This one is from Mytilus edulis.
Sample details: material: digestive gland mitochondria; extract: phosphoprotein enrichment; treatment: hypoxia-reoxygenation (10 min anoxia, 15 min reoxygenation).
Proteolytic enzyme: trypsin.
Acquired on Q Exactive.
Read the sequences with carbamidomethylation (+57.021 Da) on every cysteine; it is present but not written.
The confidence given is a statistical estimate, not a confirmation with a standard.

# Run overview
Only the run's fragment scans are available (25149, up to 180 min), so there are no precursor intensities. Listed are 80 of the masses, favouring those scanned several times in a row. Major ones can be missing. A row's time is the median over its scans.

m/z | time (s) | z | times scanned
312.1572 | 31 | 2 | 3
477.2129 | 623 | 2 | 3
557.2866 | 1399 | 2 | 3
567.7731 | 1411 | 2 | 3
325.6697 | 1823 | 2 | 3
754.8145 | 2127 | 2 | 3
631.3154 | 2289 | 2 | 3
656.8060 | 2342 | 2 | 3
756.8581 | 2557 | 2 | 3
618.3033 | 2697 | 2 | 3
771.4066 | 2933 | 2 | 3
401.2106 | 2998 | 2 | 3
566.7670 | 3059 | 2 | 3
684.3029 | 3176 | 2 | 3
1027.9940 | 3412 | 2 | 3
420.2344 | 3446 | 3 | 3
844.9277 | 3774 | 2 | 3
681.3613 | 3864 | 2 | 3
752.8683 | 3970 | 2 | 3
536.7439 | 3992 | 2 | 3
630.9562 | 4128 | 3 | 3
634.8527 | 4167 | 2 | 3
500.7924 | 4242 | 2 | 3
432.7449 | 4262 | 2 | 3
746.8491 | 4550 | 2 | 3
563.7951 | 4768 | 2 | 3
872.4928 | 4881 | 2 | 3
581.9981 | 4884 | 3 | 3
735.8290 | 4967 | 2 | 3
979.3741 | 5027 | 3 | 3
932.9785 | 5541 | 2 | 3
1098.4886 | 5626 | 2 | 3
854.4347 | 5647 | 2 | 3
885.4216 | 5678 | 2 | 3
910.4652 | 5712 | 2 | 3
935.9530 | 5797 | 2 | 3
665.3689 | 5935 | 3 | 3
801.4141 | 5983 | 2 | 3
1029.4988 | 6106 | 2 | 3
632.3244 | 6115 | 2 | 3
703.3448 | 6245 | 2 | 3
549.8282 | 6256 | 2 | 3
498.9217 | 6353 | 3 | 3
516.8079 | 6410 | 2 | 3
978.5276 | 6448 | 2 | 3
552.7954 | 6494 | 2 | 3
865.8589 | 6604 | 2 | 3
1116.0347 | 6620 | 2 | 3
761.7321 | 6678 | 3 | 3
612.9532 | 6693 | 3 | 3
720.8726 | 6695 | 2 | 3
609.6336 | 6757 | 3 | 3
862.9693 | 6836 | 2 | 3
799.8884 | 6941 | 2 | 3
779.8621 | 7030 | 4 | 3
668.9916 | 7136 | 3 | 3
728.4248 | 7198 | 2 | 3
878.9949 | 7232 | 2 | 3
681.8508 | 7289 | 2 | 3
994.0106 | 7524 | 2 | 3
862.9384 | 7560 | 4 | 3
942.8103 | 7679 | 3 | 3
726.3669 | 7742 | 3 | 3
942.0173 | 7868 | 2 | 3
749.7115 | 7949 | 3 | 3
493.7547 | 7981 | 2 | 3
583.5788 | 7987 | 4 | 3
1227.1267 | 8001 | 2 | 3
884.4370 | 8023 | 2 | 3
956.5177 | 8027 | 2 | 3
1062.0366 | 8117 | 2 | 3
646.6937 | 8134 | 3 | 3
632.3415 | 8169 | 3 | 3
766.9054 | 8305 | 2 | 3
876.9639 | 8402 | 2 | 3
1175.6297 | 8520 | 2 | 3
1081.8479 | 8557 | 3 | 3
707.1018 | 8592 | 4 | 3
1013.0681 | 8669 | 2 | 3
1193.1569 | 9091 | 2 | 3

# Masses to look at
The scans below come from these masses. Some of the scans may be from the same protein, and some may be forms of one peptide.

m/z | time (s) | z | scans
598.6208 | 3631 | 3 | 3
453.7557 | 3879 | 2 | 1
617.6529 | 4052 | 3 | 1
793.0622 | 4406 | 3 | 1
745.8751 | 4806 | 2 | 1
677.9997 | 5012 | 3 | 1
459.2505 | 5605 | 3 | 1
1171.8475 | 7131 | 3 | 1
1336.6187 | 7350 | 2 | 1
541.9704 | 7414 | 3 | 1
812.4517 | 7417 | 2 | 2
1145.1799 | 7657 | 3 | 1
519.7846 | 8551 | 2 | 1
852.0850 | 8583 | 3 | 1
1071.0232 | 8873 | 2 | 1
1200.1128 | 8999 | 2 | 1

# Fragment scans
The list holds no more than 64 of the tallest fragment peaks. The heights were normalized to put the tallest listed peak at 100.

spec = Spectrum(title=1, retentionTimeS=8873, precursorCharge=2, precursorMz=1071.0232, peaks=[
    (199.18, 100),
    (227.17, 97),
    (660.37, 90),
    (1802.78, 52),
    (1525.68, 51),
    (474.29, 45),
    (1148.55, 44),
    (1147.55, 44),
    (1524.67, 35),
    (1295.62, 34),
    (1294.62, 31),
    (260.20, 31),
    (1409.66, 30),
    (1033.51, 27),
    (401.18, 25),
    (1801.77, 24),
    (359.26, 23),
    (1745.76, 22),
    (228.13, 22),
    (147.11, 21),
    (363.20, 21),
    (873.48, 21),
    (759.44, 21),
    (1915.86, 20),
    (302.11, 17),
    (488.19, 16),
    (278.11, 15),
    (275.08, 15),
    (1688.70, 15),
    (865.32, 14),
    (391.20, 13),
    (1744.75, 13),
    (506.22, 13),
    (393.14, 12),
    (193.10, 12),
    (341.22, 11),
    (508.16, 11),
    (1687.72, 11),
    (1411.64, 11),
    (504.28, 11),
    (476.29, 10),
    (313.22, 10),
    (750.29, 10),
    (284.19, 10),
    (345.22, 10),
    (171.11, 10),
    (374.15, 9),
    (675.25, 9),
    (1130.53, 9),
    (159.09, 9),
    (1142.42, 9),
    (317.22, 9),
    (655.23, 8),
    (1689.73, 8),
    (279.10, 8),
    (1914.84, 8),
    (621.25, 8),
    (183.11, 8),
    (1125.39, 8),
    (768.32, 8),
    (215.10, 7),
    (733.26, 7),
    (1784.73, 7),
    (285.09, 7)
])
Peptide: LLLGGYDDFNCNVWDVLK
Reliability: 0.99
Protein: Guanine nucleotide-binding protein subunit beta (MEDL_43273, A0A8S3TNI9)
Fragment annotation:
147.11	y1
260.20	y2
359.26	y3
474.29	y4
660.37	y5
759.44	y6
873.48	y7
1033.51	y8
1147.55	y9
1294.62	y10
1409.66	y11
1524.67	y12
1687.72	y13
1744.75	y14
1801.77	y15
1914.84	y16
227.17	b2
1130.53	y9-17
1784.73	y15-17
199.18	a2
171.11	LG internal
215.10	DV internal
228.13	LGG internal
275.08	NC internal
278.11	GGY internal
279.10	YD internal
284.19	LLG internal
302.11	WD internal
341.22	LLGG internal
374.15	CNV internal
391.20	LGGY internal
393.14	GGYD internal
401.18	VWD internal
488.19	NCNV internal
159.09	imm(W)
1148.55	y9 iso1
1295.62	y10 iso1
1525.68	y12 iso1
1745.76	y14 iso1
1802.78	y15 iso1

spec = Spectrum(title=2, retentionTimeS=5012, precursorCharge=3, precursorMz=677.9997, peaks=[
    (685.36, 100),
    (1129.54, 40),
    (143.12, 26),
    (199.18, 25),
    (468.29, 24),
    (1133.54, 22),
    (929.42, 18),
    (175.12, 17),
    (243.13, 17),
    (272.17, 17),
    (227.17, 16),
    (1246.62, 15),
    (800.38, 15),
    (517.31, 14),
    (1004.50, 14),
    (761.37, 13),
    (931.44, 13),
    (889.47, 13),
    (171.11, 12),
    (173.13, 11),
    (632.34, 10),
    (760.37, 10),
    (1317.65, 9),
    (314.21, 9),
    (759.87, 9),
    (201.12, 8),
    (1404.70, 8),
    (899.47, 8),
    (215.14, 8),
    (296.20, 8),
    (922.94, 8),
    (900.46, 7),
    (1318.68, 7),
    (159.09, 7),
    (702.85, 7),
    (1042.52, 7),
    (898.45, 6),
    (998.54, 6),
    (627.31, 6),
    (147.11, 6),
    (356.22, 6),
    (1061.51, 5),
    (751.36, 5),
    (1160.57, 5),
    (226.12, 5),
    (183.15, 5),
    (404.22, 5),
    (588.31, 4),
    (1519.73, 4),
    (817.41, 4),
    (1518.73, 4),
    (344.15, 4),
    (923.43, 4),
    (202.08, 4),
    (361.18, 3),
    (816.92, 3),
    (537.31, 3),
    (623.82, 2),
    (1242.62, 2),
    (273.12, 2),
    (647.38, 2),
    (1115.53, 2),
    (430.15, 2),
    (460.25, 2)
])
Peptide: AVDDLNSALEDKEDLTQR
Reliability: 0.99
Protein: HOOK3 (MEDL_8673, A0A8S3Q9F9)
Fragment annotation:
175.12	y1
404.22	y3
517.31	y4
632.34	y5
761.37	y6
889.47	y7
1004.50	y8
1133.54	y9
1246.62	y10
623.82	y10^2
1317.65	y11
1404.70	y12
702.85	y12^2
1518.73	y13
759.87	y13^2
931.44	y16^2
171.11	b2
929.42	b17^2
1115.53	y9-18
751.36	y13-17^2
922.94	y16-17^2
627.31	b12-18^2
143.12	a2
273.12	NSA internal
344.15	DDL internal
760.37	y13^2 iso1
1519.73	y13 iso1
Another precursor seems to contribute: ILSLEDPGAVGER, 2+, precursor 678.36. Ions: b2 227.17, b3 314.21, y3 361.18, y4 460.25, y6 588.31, y7 685.36, y8 800.38, y10 1042.52, y11 1129.54, y12 1242.62

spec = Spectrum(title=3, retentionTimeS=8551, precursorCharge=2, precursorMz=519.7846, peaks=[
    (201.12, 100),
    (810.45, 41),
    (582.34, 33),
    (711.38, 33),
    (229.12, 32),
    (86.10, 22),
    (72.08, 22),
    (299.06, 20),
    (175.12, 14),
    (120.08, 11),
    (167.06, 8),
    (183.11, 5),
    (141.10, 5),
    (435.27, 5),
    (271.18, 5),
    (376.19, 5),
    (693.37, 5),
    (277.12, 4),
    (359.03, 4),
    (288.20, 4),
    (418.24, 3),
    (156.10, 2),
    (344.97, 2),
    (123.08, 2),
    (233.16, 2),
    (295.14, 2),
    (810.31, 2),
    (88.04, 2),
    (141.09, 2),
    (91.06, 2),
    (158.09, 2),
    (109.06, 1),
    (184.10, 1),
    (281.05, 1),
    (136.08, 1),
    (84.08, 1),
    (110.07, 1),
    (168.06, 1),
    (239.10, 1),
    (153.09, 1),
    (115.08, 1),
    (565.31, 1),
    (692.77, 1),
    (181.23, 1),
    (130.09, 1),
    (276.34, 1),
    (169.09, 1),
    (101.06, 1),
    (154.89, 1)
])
Peptide: DIVEFFLR
Reliability: 0.99
Protein: TRPA1 (MEDL_34026, A0A8S3SII9)
Fragment annotation:
175.12	y1
288.20	y2
435.27	y3
582.34	y4
711.38	y5
810.45	y6
229.12	b2
158.09	y1-17
271.18	y2-17
418.24	y3-17
565.31	y4-17
693.37	y5-18
88.04	a1
201.12	a2
277.12	EF internal
295.14	FF internal
376.19	VEF internal
72.08	imm(V)
86.10	imm(L/I)
120.08	imm(F)

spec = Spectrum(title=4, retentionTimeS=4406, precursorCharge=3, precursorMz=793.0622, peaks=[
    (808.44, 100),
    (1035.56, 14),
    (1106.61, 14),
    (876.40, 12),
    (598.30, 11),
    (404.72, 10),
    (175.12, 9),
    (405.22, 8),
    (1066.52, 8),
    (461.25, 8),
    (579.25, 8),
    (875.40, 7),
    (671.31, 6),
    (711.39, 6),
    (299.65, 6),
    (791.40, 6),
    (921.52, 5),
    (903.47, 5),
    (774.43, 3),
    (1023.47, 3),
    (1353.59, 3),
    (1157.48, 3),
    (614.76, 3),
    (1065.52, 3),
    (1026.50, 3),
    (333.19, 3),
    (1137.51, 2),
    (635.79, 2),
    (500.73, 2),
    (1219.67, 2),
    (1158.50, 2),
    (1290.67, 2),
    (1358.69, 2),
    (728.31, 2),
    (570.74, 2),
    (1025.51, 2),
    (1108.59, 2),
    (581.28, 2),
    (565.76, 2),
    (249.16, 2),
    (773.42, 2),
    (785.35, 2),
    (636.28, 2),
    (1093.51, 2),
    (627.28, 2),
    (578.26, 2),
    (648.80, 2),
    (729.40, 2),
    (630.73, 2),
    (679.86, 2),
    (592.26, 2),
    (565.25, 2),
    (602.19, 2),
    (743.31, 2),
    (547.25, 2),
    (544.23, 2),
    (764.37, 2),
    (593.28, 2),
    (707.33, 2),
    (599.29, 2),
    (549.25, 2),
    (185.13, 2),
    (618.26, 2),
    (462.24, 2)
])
Peptide: DM(ox)SHDKNLEALANIPIHQSAR with an M+1 precursor
Reliability: 0.95
Protein: TRPA1 (MEDL_34026, A0A8S3SII9)
Fragment annotation:
175.12	y1
333.19	y3
461.25	y4
598.30	y5
299.65	y5^2
711.39	y6
808.44	y7
404.72	y7^2
921.52	y8
1035.56	y9
1106.61	y10
1219.67	y11
602.19	b5
1157.48	b10
579.25	b10^2
635.79	b11^2
671.31	b12^2
581.28	y5-17
791.40	y7-17
570.74	b10-17^2
627.28	b11-17^2
185.13	AL internal

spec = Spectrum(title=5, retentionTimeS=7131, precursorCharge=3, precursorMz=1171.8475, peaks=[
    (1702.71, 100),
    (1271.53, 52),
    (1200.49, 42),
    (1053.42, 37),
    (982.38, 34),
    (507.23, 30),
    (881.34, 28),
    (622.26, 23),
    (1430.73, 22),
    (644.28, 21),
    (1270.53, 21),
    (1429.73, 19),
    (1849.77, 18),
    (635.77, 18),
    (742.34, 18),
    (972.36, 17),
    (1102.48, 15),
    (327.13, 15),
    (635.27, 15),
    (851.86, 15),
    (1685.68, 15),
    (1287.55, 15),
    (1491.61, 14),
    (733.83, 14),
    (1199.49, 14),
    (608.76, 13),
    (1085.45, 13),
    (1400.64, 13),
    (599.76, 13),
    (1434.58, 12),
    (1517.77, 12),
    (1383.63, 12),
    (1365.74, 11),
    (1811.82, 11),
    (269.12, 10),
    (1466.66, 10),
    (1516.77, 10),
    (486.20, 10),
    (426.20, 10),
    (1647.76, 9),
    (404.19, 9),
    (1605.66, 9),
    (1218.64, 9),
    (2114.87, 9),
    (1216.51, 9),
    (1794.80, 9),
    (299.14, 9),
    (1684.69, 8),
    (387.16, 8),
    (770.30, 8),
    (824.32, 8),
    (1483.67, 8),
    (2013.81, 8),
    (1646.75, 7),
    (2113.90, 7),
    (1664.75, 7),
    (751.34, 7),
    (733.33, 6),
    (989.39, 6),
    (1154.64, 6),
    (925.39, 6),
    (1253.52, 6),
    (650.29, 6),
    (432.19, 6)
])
Peptide: QTFSGHESDINAITYFPNGYAFATGSDDATCR
Reliability: 0.99
Protein: Guanine nucleotide-binding protein subunit beta (MEDL_43273, A0A8S3TNI9)
Fragment annotation:
507.23	y4
622.26	y5
824.32	y7
881.34	y8
982.38	y9
1053.42	y10
1200.49	y11
1271.53	y12
1434.58	y13
1491.61	y14
1605.66	y15
1702.71	y16
851.86	y16^2
1849.77	y17
925.39	y17^2
2113.90	y19
989.39	b9
1102.48	b10
1216.51	b11
608.76	b11^2
1287.55	b12
644.28	b12^2
1400.64	b13
751.34	b14^2
1664.75	b15
1811.82	b16
1253.52	y12-18
1684.69	y16-18
1685.68	y16-17
770.30	b7-17
972.36	b9-17
486.20	b9-18^2
1085.45	b10-17
1199.49	b11-17
599.76	b11-18^2
1270.53	b12-17
635.27	b12-18^2
635.77	b12-17^2
1383.63	b13-17
1483.67	b14-18
742.34	b14-18^2
1646.75	b15-18
1794.80	b16-17
269.12	PNG internal
432.19	PNGY internal
650.29	PNGYAF internal
1647.76	b15-18 iso1

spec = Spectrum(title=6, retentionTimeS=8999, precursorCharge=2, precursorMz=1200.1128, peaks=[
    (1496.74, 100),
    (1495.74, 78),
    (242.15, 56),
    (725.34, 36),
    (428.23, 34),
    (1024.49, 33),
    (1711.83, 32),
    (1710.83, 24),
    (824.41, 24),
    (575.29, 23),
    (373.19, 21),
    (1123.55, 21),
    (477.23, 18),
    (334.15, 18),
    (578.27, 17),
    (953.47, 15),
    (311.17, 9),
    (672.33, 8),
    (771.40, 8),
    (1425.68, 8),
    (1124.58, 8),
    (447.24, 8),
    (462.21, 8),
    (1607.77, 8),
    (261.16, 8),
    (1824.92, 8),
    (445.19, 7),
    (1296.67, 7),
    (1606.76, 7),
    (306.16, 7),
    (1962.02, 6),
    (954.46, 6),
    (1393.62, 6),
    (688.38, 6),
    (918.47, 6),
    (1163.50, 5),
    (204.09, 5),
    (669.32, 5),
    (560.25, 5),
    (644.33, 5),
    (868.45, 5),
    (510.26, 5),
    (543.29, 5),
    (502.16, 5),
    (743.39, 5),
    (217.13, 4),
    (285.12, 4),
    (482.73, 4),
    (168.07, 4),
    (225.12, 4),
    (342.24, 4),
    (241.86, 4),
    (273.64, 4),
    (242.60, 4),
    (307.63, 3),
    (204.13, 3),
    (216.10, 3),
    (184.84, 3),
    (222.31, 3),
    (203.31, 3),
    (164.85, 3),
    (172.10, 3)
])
Peptide: not identified

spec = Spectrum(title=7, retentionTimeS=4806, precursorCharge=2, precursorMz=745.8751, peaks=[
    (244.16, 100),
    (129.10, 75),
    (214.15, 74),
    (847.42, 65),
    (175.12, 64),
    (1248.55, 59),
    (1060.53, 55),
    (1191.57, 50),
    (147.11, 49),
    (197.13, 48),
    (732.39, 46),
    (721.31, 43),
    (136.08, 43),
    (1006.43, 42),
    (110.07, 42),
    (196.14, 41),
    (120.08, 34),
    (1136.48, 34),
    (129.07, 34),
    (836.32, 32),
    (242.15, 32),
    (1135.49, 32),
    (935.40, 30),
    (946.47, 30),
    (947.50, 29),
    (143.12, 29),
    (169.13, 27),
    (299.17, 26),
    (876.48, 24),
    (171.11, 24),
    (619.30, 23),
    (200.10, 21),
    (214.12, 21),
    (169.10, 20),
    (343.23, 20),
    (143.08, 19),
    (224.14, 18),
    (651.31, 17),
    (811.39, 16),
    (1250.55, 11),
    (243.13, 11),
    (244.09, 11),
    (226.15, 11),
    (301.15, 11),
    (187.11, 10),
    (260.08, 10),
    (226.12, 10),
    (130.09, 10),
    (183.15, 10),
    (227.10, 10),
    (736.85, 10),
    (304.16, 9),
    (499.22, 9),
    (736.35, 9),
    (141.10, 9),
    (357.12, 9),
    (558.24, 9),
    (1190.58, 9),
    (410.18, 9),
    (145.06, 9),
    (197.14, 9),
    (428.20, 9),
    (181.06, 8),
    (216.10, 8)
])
Peptide: GGVSGDAAGESLFVPK
Reliability: 0.90
Protein: Fructose-bisphosphate aldolase (MEDL_48530, A0A8S3TR72)
Fragment annotation:
147.11	y1
244.16	y2
343.23	y3
876.48	y8
214.12	b3
301.15	b4
129.10	y1-18
130.09	y1-17
226.15	y2-18
120.08	imm(F)
Another precursor seems to contribute: VAQMNVDLSVEER, 2+, precursor 745.37. Ions: b2 171.11, y1 175.12, b3 299.17, y2 304.16, y5 619.30, y7 847.42, y8 946.47

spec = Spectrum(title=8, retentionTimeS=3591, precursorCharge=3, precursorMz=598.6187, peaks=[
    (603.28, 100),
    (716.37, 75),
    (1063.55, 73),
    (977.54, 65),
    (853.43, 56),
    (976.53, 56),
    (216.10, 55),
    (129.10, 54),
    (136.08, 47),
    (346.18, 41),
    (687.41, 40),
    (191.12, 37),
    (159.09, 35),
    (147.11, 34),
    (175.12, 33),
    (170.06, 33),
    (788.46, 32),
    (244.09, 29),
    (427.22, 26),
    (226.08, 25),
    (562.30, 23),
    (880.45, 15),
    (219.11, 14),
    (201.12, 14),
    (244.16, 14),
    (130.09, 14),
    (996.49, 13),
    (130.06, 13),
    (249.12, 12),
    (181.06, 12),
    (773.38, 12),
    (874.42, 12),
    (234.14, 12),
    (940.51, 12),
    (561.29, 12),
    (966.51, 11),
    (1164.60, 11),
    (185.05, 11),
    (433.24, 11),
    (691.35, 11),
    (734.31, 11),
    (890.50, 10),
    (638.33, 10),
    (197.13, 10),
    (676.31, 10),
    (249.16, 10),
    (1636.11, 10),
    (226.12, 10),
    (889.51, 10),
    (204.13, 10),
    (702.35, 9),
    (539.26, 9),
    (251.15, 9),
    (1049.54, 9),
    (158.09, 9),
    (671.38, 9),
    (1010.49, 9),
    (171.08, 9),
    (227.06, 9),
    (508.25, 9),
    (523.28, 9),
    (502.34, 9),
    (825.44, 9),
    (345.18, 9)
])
Peptide: NEEEQTPLHLAADNGR
Reliability: 0.99
Protein: TRPA1 (MEDL_34026, A0A8S3SII9)
Fragment annotation:
175.12	y1
346.18	y3
603.28	y6
716.37	y7
853.43	y8
427.22	y8^2
966.51	y9
1063.55	y10
1164.60	y11
244.09	b2
158.09	y1-17
523.28	y10-18^2
638.33	y12-17^2
702.35	y13-18^2
226.08	b2-18
227.06	b2-17
216.10	a2
251.15	LH internal

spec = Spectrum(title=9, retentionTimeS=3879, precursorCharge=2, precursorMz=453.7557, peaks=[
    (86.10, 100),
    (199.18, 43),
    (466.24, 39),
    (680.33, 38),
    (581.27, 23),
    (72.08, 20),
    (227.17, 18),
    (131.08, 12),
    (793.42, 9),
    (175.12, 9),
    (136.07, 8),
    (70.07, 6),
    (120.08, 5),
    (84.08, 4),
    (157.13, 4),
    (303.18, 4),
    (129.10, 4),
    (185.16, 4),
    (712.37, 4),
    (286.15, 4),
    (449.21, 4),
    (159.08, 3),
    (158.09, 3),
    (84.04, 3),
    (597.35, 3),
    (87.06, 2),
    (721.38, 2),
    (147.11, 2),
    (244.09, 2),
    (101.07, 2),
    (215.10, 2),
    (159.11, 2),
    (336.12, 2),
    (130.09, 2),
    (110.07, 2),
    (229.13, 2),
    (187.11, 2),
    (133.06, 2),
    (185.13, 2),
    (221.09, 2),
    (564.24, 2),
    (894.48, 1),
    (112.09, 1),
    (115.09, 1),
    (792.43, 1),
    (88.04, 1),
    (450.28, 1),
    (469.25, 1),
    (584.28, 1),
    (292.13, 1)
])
Peptide: LLVDYGAR
Reliability: 0.99
Protein: TRPA1 (MEDL_34026, A0A8S3SII9)
Fragment annotation:
175.12	y1
303.18	y3
466.24	y4
581.27	y5
680.33	y6
793.42	y7
227.17	b2
158.09	y1-17
229.13	y2-17
286.15	y3-17
449.21	y4-17
564.24	y5-17
199.18	a2
187.11	VD-28 internal
215.10	VD internal
221.09	YG internal
292.13	YGA internal
336.12	DYG internal
72.08	imm(V)
86.10	imm(L/I)
88.04	imm(D)
112.09	imm(R-17)
136.07	imm(Y)

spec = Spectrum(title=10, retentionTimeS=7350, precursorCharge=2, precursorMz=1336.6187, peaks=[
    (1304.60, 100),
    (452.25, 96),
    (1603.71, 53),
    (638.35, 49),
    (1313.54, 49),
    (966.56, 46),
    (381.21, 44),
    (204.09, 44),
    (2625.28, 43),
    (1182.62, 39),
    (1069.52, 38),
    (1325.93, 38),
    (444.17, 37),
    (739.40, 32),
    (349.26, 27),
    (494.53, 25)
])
Peptide: ADQEIGM(ox)YSHDNIICGITSVAFSK
Reliability: 0.90
Protein: Guanine nucleotide-binding protein subunit beta (MEDL_43273, A0A8S3TNI9)
Fragment annotation:
381.21	y3
452.25	y4
638.35	y6
739.40	y7
1069.52	y10
1182.62	y11
444.17	b4
1603.71	b14
1313.54	b12-64

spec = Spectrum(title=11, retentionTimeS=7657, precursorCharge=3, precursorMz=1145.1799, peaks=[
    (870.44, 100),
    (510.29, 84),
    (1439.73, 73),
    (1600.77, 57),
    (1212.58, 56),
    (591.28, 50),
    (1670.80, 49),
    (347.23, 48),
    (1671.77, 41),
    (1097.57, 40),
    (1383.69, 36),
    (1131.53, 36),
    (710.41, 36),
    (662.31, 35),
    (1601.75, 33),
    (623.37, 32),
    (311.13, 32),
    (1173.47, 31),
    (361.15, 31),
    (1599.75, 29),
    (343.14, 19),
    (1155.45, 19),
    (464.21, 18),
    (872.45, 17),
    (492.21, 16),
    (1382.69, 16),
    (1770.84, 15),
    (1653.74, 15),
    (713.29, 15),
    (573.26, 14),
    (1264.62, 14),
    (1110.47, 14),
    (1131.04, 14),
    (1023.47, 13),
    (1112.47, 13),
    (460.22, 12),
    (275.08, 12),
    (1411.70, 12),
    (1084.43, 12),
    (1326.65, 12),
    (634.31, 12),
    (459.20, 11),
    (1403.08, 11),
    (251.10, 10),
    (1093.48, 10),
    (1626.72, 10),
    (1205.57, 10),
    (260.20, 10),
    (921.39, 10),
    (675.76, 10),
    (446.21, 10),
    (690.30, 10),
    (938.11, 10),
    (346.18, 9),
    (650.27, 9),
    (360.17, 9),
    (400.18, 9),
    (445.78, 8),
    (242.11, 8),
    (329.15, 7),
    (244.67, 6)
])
Peptide: SSWVM(ox)TCAYAPSGSYVACGGLDNICSIYSLK
Reliability: 0.99
Protein: Guanine nucleotide-binding protein subunit beta (MEDL_43273, A0A8S3TNI9)
Fragment annotation:
260.20	y2
347.23	y3
510.29	y4
623.37	y5
710.41	y6
870.44	y7
1097.57	y9
1212.58	y10
1382.69	y12
1439.73	y13
1599.75	y14
1670.80	y15
1131.04	y21^2
361.15	b3
460.22	b4
1173.47	b10
1653.74	y15-17
343.14	b3-18
690.30	b6-18
1084.43	b9-18
1155.45	b10-18
242.11	PSG internal
251.10	SY internal
275.08	CGG internal
400.18	GLDN internal
492.21	PSGSY internal
591.28	PSGSYV internal

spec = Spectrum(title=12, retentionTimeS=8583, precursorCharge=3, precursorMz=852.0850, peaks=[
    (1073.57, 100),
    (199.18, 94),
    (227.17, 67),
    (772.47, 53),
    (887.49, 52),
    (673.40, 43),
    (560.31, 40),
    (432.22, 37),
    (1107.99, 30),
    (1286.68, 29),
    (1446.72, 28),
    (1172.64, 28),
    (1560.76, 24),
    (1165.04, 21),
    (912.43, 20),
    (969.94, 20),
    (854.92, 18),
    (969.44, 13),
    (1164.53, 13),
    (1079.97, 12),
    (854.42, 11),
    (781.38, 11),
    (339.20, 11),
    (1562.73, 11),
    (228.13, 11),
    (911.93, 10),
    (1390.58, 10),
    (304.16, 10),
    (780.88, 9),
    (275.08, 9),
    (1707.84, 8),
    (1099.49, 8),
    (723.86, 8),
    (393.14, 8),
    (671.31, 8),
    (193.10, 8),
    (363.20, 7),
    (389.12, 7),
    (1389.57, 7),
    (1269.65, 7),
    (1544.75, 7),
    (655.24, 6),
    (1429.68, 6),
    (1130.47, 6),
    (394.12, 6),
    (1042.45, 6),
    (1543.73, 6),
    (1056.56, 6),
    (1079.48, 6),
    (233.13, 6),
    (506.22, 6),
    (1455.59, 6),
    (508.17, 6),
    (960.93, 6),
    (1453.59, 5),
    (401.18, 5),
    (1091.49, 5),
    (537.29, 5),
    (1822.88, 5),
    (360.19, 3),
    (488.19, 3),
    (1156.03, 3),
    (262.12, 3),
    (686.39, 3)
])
Against scan 1, this peptide measures about 413.20 Da heavier. Recurring here: scan 1's b2. Shifted by that mass: scan 1's y1 to 560.31 (y4 here), y2 to 673.40 (y5 here), y3 to 772.47 (y6 here), y4 to 887.49 (y7 here), y5 to 1073.57 (y8 here).
Peptide: LLLGGYDDFNCNVWDVLKQER
Reliability: 0.99
Protein: Guanine nucleotide-binding protein subunit beta (MEDL_43273, A0A8S3TNI9)
Fragment annotation:
304.16	y2
432.22	y3
560.31	y4
673.40	y5
772.47	y6
887.49	y7
1073.57	y8
537.29	y8^2
1172.64	y9
1286.68	y10
1446.72	y11
723.86	y11^2
1560.76	y12
780.88	y12^2
1707.84	y13
854.42	y13^2
911.93	y14^2
969.44	y15^2
1079.48	y17^2
1107.99	y18^2
1164.53	y19^2
227.17	b2
1269.65	y10-17
1429.68	y11-17
1543.73	y12-17
960.93	y15-17^2
1099.49	y18-17^2
1156.03	y19-17^2
199.18	a2
228.13	LGG internal
262.12	FN internal
275.08	NC internal
389.12	NCN internal
393.14	GGYD internal
394.12	YDD internal
401.18	VWD internal
488.19	NCNV internal
781.38	y12^2 iso1
854.92	y13^2 iso1
912.43	y14^2 iso1
969.94	y15^2 iso1
1079.97	y17^2 iso1
1165.04	y19^2 iso1
1544.75	y12-17 iso1

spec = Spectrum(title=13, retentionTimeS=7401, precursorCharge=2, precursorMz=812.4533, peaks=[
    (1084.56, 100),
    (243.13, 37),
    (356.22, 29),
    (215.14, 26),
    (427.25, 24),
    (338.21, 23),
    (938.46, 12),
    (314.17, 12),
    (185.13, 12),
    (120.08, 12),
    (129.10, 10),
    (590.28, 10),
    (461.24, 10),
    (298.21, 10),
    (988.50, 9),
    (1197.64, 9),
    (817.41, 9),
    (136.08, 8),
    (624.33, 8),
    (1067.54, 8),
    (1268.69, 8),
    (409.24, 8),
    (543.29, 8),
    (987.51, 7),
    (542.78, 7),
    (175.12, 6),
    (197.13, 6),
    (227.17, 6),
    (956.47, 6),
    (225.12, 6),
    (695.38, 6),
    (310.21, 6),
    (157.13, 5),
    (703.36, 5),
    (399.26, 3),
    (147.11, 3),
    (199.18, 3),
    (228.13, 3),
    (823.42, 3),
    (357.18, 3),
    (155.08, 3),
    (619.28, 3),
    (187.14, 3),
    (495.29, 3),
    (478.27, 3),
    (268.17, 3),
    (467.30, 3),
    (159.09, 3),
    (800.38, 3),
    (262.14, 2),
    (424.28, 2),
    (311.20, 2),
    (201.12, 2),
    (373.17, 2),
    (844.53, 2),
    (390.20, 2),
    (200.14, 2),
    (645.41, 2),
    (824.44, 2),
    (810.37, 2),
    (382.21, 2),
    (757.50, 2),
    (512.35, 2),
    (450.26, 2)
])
Peptide: ELLALPGINLEAQDK
Reliability: 0.99
Protein: TRPA1 (MEDL_34026, A0A8S3SII9)
Fragment annotation:
147.11	y1
262.14	y2
390.20	y3
461.24	y4
590.28	y5
703.36	y6
817.41	y7
987.51	y9
1084.56	y10
542.78	y10^2
1197.64	y11
1268.69	y12
243.13	b2
356.22	b3
427.25	b4
129.10	y1-18
373.17	y3-17
800.38	y7-17
1067.54	y10-17
225.12	b2-18
338.21	b3-18
409.24	b4-18
215.14	a2
399.26	a4
155.08	PG internal
157.13	LA-28 internal
185.13	LA internal
199.18	LL-28 internal
200.14	IN-28 internal
227.17	LL internal
228.13	IN internal
268.17	LPG internal
298.21	LLA internal
314.17	LEA internal
357.18	NLE internal
382.21	PGIN internal
495.29	PGINL internal
624.33	PGINLE internal
543.29	y10^2 iso1

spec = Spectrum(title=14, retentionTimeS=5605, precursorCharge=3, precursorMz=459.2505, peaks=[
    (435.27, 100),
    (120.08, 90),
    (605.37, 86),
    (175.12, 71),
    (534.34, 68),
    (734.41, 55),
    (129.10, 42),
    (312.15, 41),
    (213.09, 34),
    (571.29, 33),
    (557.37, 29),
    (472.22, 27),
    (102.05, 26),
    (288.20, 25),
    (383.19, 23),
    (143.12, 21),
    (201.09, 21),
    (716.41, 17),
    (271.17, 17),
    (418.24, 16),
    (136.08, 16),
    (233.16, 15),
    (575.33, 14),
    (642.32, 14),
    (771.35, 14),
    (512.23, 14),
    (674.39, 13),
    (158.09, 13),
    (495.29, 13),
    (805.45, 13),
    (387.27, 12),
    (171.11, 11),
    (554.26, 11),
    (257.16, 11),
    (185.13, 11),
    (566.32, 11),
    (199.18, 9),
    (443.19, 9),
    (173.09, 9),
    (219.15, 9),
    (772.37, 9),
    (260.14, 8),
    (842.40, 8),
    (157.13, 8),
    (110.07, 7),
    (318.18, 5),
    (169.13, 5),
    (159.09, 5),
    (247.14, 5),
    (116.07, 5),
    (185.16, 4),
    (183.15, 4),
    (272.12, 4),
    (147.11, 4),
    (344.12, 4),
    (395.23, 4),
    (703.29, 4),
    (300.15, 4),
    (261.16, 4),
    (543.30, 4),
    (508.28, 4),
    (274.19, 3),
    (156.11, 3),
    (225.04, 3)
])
Peptide: KMPDVAEAVFLR
Reliability: 0.99
Protein: TRPA1 (MEDL_34026, A0A8S3SII9)
Fragment annotation:
175.12	y1
288.20	y2
435.27	y3
534.34	y4
605.37	y5
734.41	y6
805.45	y7
260.14	b2
472.22	b4
571.29	b5
642.32	b6
842.40	b8
158.09	y1-17
271.17	y2-17
418.24	y3-17
716.41	y6-18
554.26	b5-17
143.12	VA-28 internal
171.11	VA internal
173.09	AE-28 internal
201.09	AE internal
213.09	PD internal
219.15	VF-28 internal
233.16	FL-28 internal
247.14	VF internal
261.16	FL internal
272.12	AEA internal
300.15	VAE internal
312.15	PDV internal
318.18	AVF internal
344.12	MPD internal
383.19	PDVA internal
443.19	MPDV internal
512.23	PDVAE internal
102.05	imm(E)
120.08	imm(F)

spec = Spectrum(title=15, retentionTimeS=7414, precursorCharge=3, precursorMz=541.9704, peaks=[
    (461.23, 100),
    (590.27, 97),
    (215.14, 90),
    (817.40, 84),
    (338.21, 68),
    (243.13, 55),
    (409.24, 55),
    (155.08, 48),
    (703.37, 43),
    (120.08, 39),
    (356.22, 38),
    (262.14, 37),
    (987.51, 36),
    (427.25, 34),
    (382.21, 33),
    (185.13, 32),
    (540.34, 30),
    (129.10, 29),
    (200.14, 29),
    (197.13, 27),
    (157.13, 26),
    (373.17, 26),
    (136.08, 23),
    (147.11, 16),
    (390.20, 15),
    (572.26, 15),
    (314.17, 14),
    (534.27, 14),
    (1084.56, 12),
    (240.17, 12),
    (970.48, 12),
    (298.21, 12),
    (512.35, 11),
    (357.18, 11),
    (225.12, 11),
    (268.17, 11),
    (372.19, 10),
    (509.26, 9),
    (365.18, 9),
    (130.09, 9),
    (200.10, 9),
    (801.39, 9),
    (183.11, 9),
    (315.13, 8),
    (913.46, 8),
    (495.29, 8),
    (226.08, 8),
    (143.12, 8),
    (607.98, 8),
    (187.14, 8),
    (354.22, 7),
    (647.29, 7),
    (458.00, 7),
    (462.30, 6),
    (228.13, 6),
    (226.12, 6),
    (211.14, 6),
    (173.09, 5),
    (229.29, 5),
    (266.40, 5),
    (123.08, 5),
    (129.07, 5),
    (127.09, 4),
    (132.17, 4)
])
The same neutral mass as scan 13, in a different charge state and at about the same time. Shared peaks include that scan's y2, y3, y4, y5, y6, y7, y9 and y10.
Peptide: ELLALPGINLEAQDK
Reliability: 0.99
Protein: TRPA1 (MEDL_34026, A0A8S3SII9)
Fragment annotation:
147.11	y1
262.14	y2
390.20	y3
461.23	y4
590.27	y5
703.37	y6
817.40	y7
987.51	y9
1084.56	y10
243.13	b2
356.22	b3
427.25	b4
540.34	b5
129.10	y1-18
130.09	y1-17
372.19	y3-18
373.17	y3-17
572.26	y5-18
913.46	y8-17
970.48	y9-17
534.27	y10-17^2
225.12	b2-18
338.21	b3-18
409.24	b4-18
215.14	a2
512.35	a5
127.09	PG-28 internal
155.08	PG internal
157.13	LA-28 internal
185.13	LA internal
200.10	AQ internal
200.14	IN-28 internal
211.14	LP internal
228.13	IN internal
268.17	LPG internal
298.21	LLA internal
314.17	LEA internal
315.13	AQD internal
357.18	NLE internal
382.21	PGIN internal
495.29	PGINL internal

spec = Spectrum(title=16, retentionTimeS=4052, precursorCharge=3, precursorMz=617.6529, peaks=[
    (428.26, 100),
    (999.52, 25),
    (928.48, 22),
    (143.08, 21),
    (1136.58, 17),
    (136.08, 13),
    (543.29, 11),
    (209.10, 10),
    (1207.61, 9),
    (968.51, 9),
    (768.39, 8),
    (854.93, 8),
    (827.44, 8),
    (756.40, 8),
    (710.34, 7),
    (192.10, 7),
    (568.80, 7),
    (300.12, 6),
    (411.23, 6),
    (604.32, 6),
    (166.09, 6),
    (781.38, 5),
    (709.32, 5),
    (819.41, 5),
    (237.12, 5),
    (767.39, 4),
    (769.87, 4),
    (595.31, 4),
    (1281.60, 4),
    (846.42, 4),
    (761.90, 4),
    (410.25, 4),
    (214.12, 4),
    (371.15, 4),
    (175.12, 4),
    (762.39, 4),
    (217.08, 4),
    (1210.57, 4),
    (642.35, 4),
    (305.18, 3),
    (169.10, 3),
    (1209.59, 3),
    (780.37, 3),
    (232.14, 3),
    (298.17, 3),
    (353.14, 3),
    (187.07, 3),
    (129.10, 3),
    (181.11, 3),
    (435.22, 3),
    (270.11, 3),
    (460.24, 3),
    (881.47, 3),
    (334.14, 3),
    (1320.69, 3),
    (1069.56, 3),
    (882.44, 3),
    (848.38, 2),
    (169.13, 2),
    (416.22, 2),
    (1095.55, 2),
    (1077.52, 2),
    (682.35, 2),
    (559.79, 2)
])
Peptide: AAADTTLAHATANVDPVGR
Reliability: 0.99
Protein: Guanine nucleotide-binding protein subunit beta (MEDL_43273, A0A8S3TNI9)
Fragment annotation:
175.12	y1
232.14	y2
428.26	y4
543.29	y5
642.35	y6
756.40	y7
827.44	y8
928.48	y9
999.52	y10
1136.58	y11
568.80	y11^2
1207.61	y12
1320.69	y13
761.90	y15^2
819.41	y16^2
854.93	y17^2
143.08	b2
214.12	b3
1095.55	b12
1209.59	b13
410.25	y4-18
411.23	y4-17
559.79	y11-18^2
595.31	y12-18^2
846.42	y17-17^2
1077.52	b12-18
181.11	AH-28 internal
187.07	AD internal
209.10	AH internal
217.08	DT internal

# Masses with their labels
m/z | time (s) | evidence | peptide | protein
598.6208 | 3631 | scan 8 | NEEEQTPLHLAADNGR | TRPA1 (A0A8S3SII9)
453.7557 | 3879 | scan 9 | LLVDYGAR | TRPA1 (A0A8S3SII9)
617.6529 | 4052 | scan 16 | AAADTTLAHATANVDPVGR | Guanine nucleotide-binding protein subunit beta (A0A8S3TNI9)
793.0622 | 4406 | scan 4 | DM(ox)SHDKNLEALANIPIHQSAR with an M+1 precursor | TRPA1 (A0A8S3SII9)
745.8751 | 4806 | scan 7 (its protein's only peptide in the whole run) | GGVSGDAAGESLFVPK | Fructose-bisphosphate aldolase (A0A8S3TR72) (rests on one peptide)
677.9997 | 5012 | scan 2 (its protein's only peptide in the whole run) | AVDDLNSALEDKEDLTQR | HOOK3 (A0A8S3Q9F9) (rests on one peptide)
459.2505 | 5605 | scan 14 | KMPDVAEAVFLR | TRPA1 (A0A8S3SII9)
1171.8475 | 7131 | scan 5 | QTFSGHESDINAITYFPNGYAFATGSDDATCR | Guanine nucleotide-binding protein subunit beta (A0A8S3TNI9)
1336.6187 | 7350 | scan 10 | ADQEIGM(ox)YSHDNIICGITSVAFSK | Guanine nucleotide-binding protein subunit beta (A0A8S3TNI9)
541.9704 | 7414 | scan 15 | ELLALPGINLEAQDK | TRPA1 (A0A8S3SII9)
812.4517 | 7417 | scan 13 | ELLALPGINLEAQDK | TRPA1 (A0A8S3SII9)
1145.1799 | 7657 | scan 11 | SSWVM(ox)TCAYAPSGSYVACGGLDNICSIYSLK | Guanine nucleotide-binding protein subunit beta (A0A8S3TNI9)
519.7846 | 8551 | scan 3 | DIVEFFLR | TRPA1 (A0A8S3SII9)
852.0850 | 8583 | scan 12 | LLLGGYDDFNCNVWDVLKQER | Guanine nucleotide-binding protein subunit beta (A0A8S3TNI9)
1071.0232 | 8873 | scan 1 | LLLGGYDDFNCNVWDVLK | Guanine nucleotide-binding protein subunit beta (A0A8S3TNI9)
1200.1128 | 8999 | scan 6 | unknown | -

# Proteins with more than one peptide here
- Scans 1, 5, 10, 11, 12 and 16: 6 peptides of Guanine nucleotide-binding protein subunit beta (MEDL_43273, A0A8S3TNI9). These scans cover residues 37-55, 110-140, 233-264, 270-293 and 297-317 of its 353 residues.
- Scans 3, 4, 8, 9, 13, 14 and 15: 6 peptides of TRPA1 (MEDL_34026, A0A8S3SII9). These scans cover residues 119-139, 290-304, 433-440, 462-469, 577-592 and 764-775 of its 1102 residues.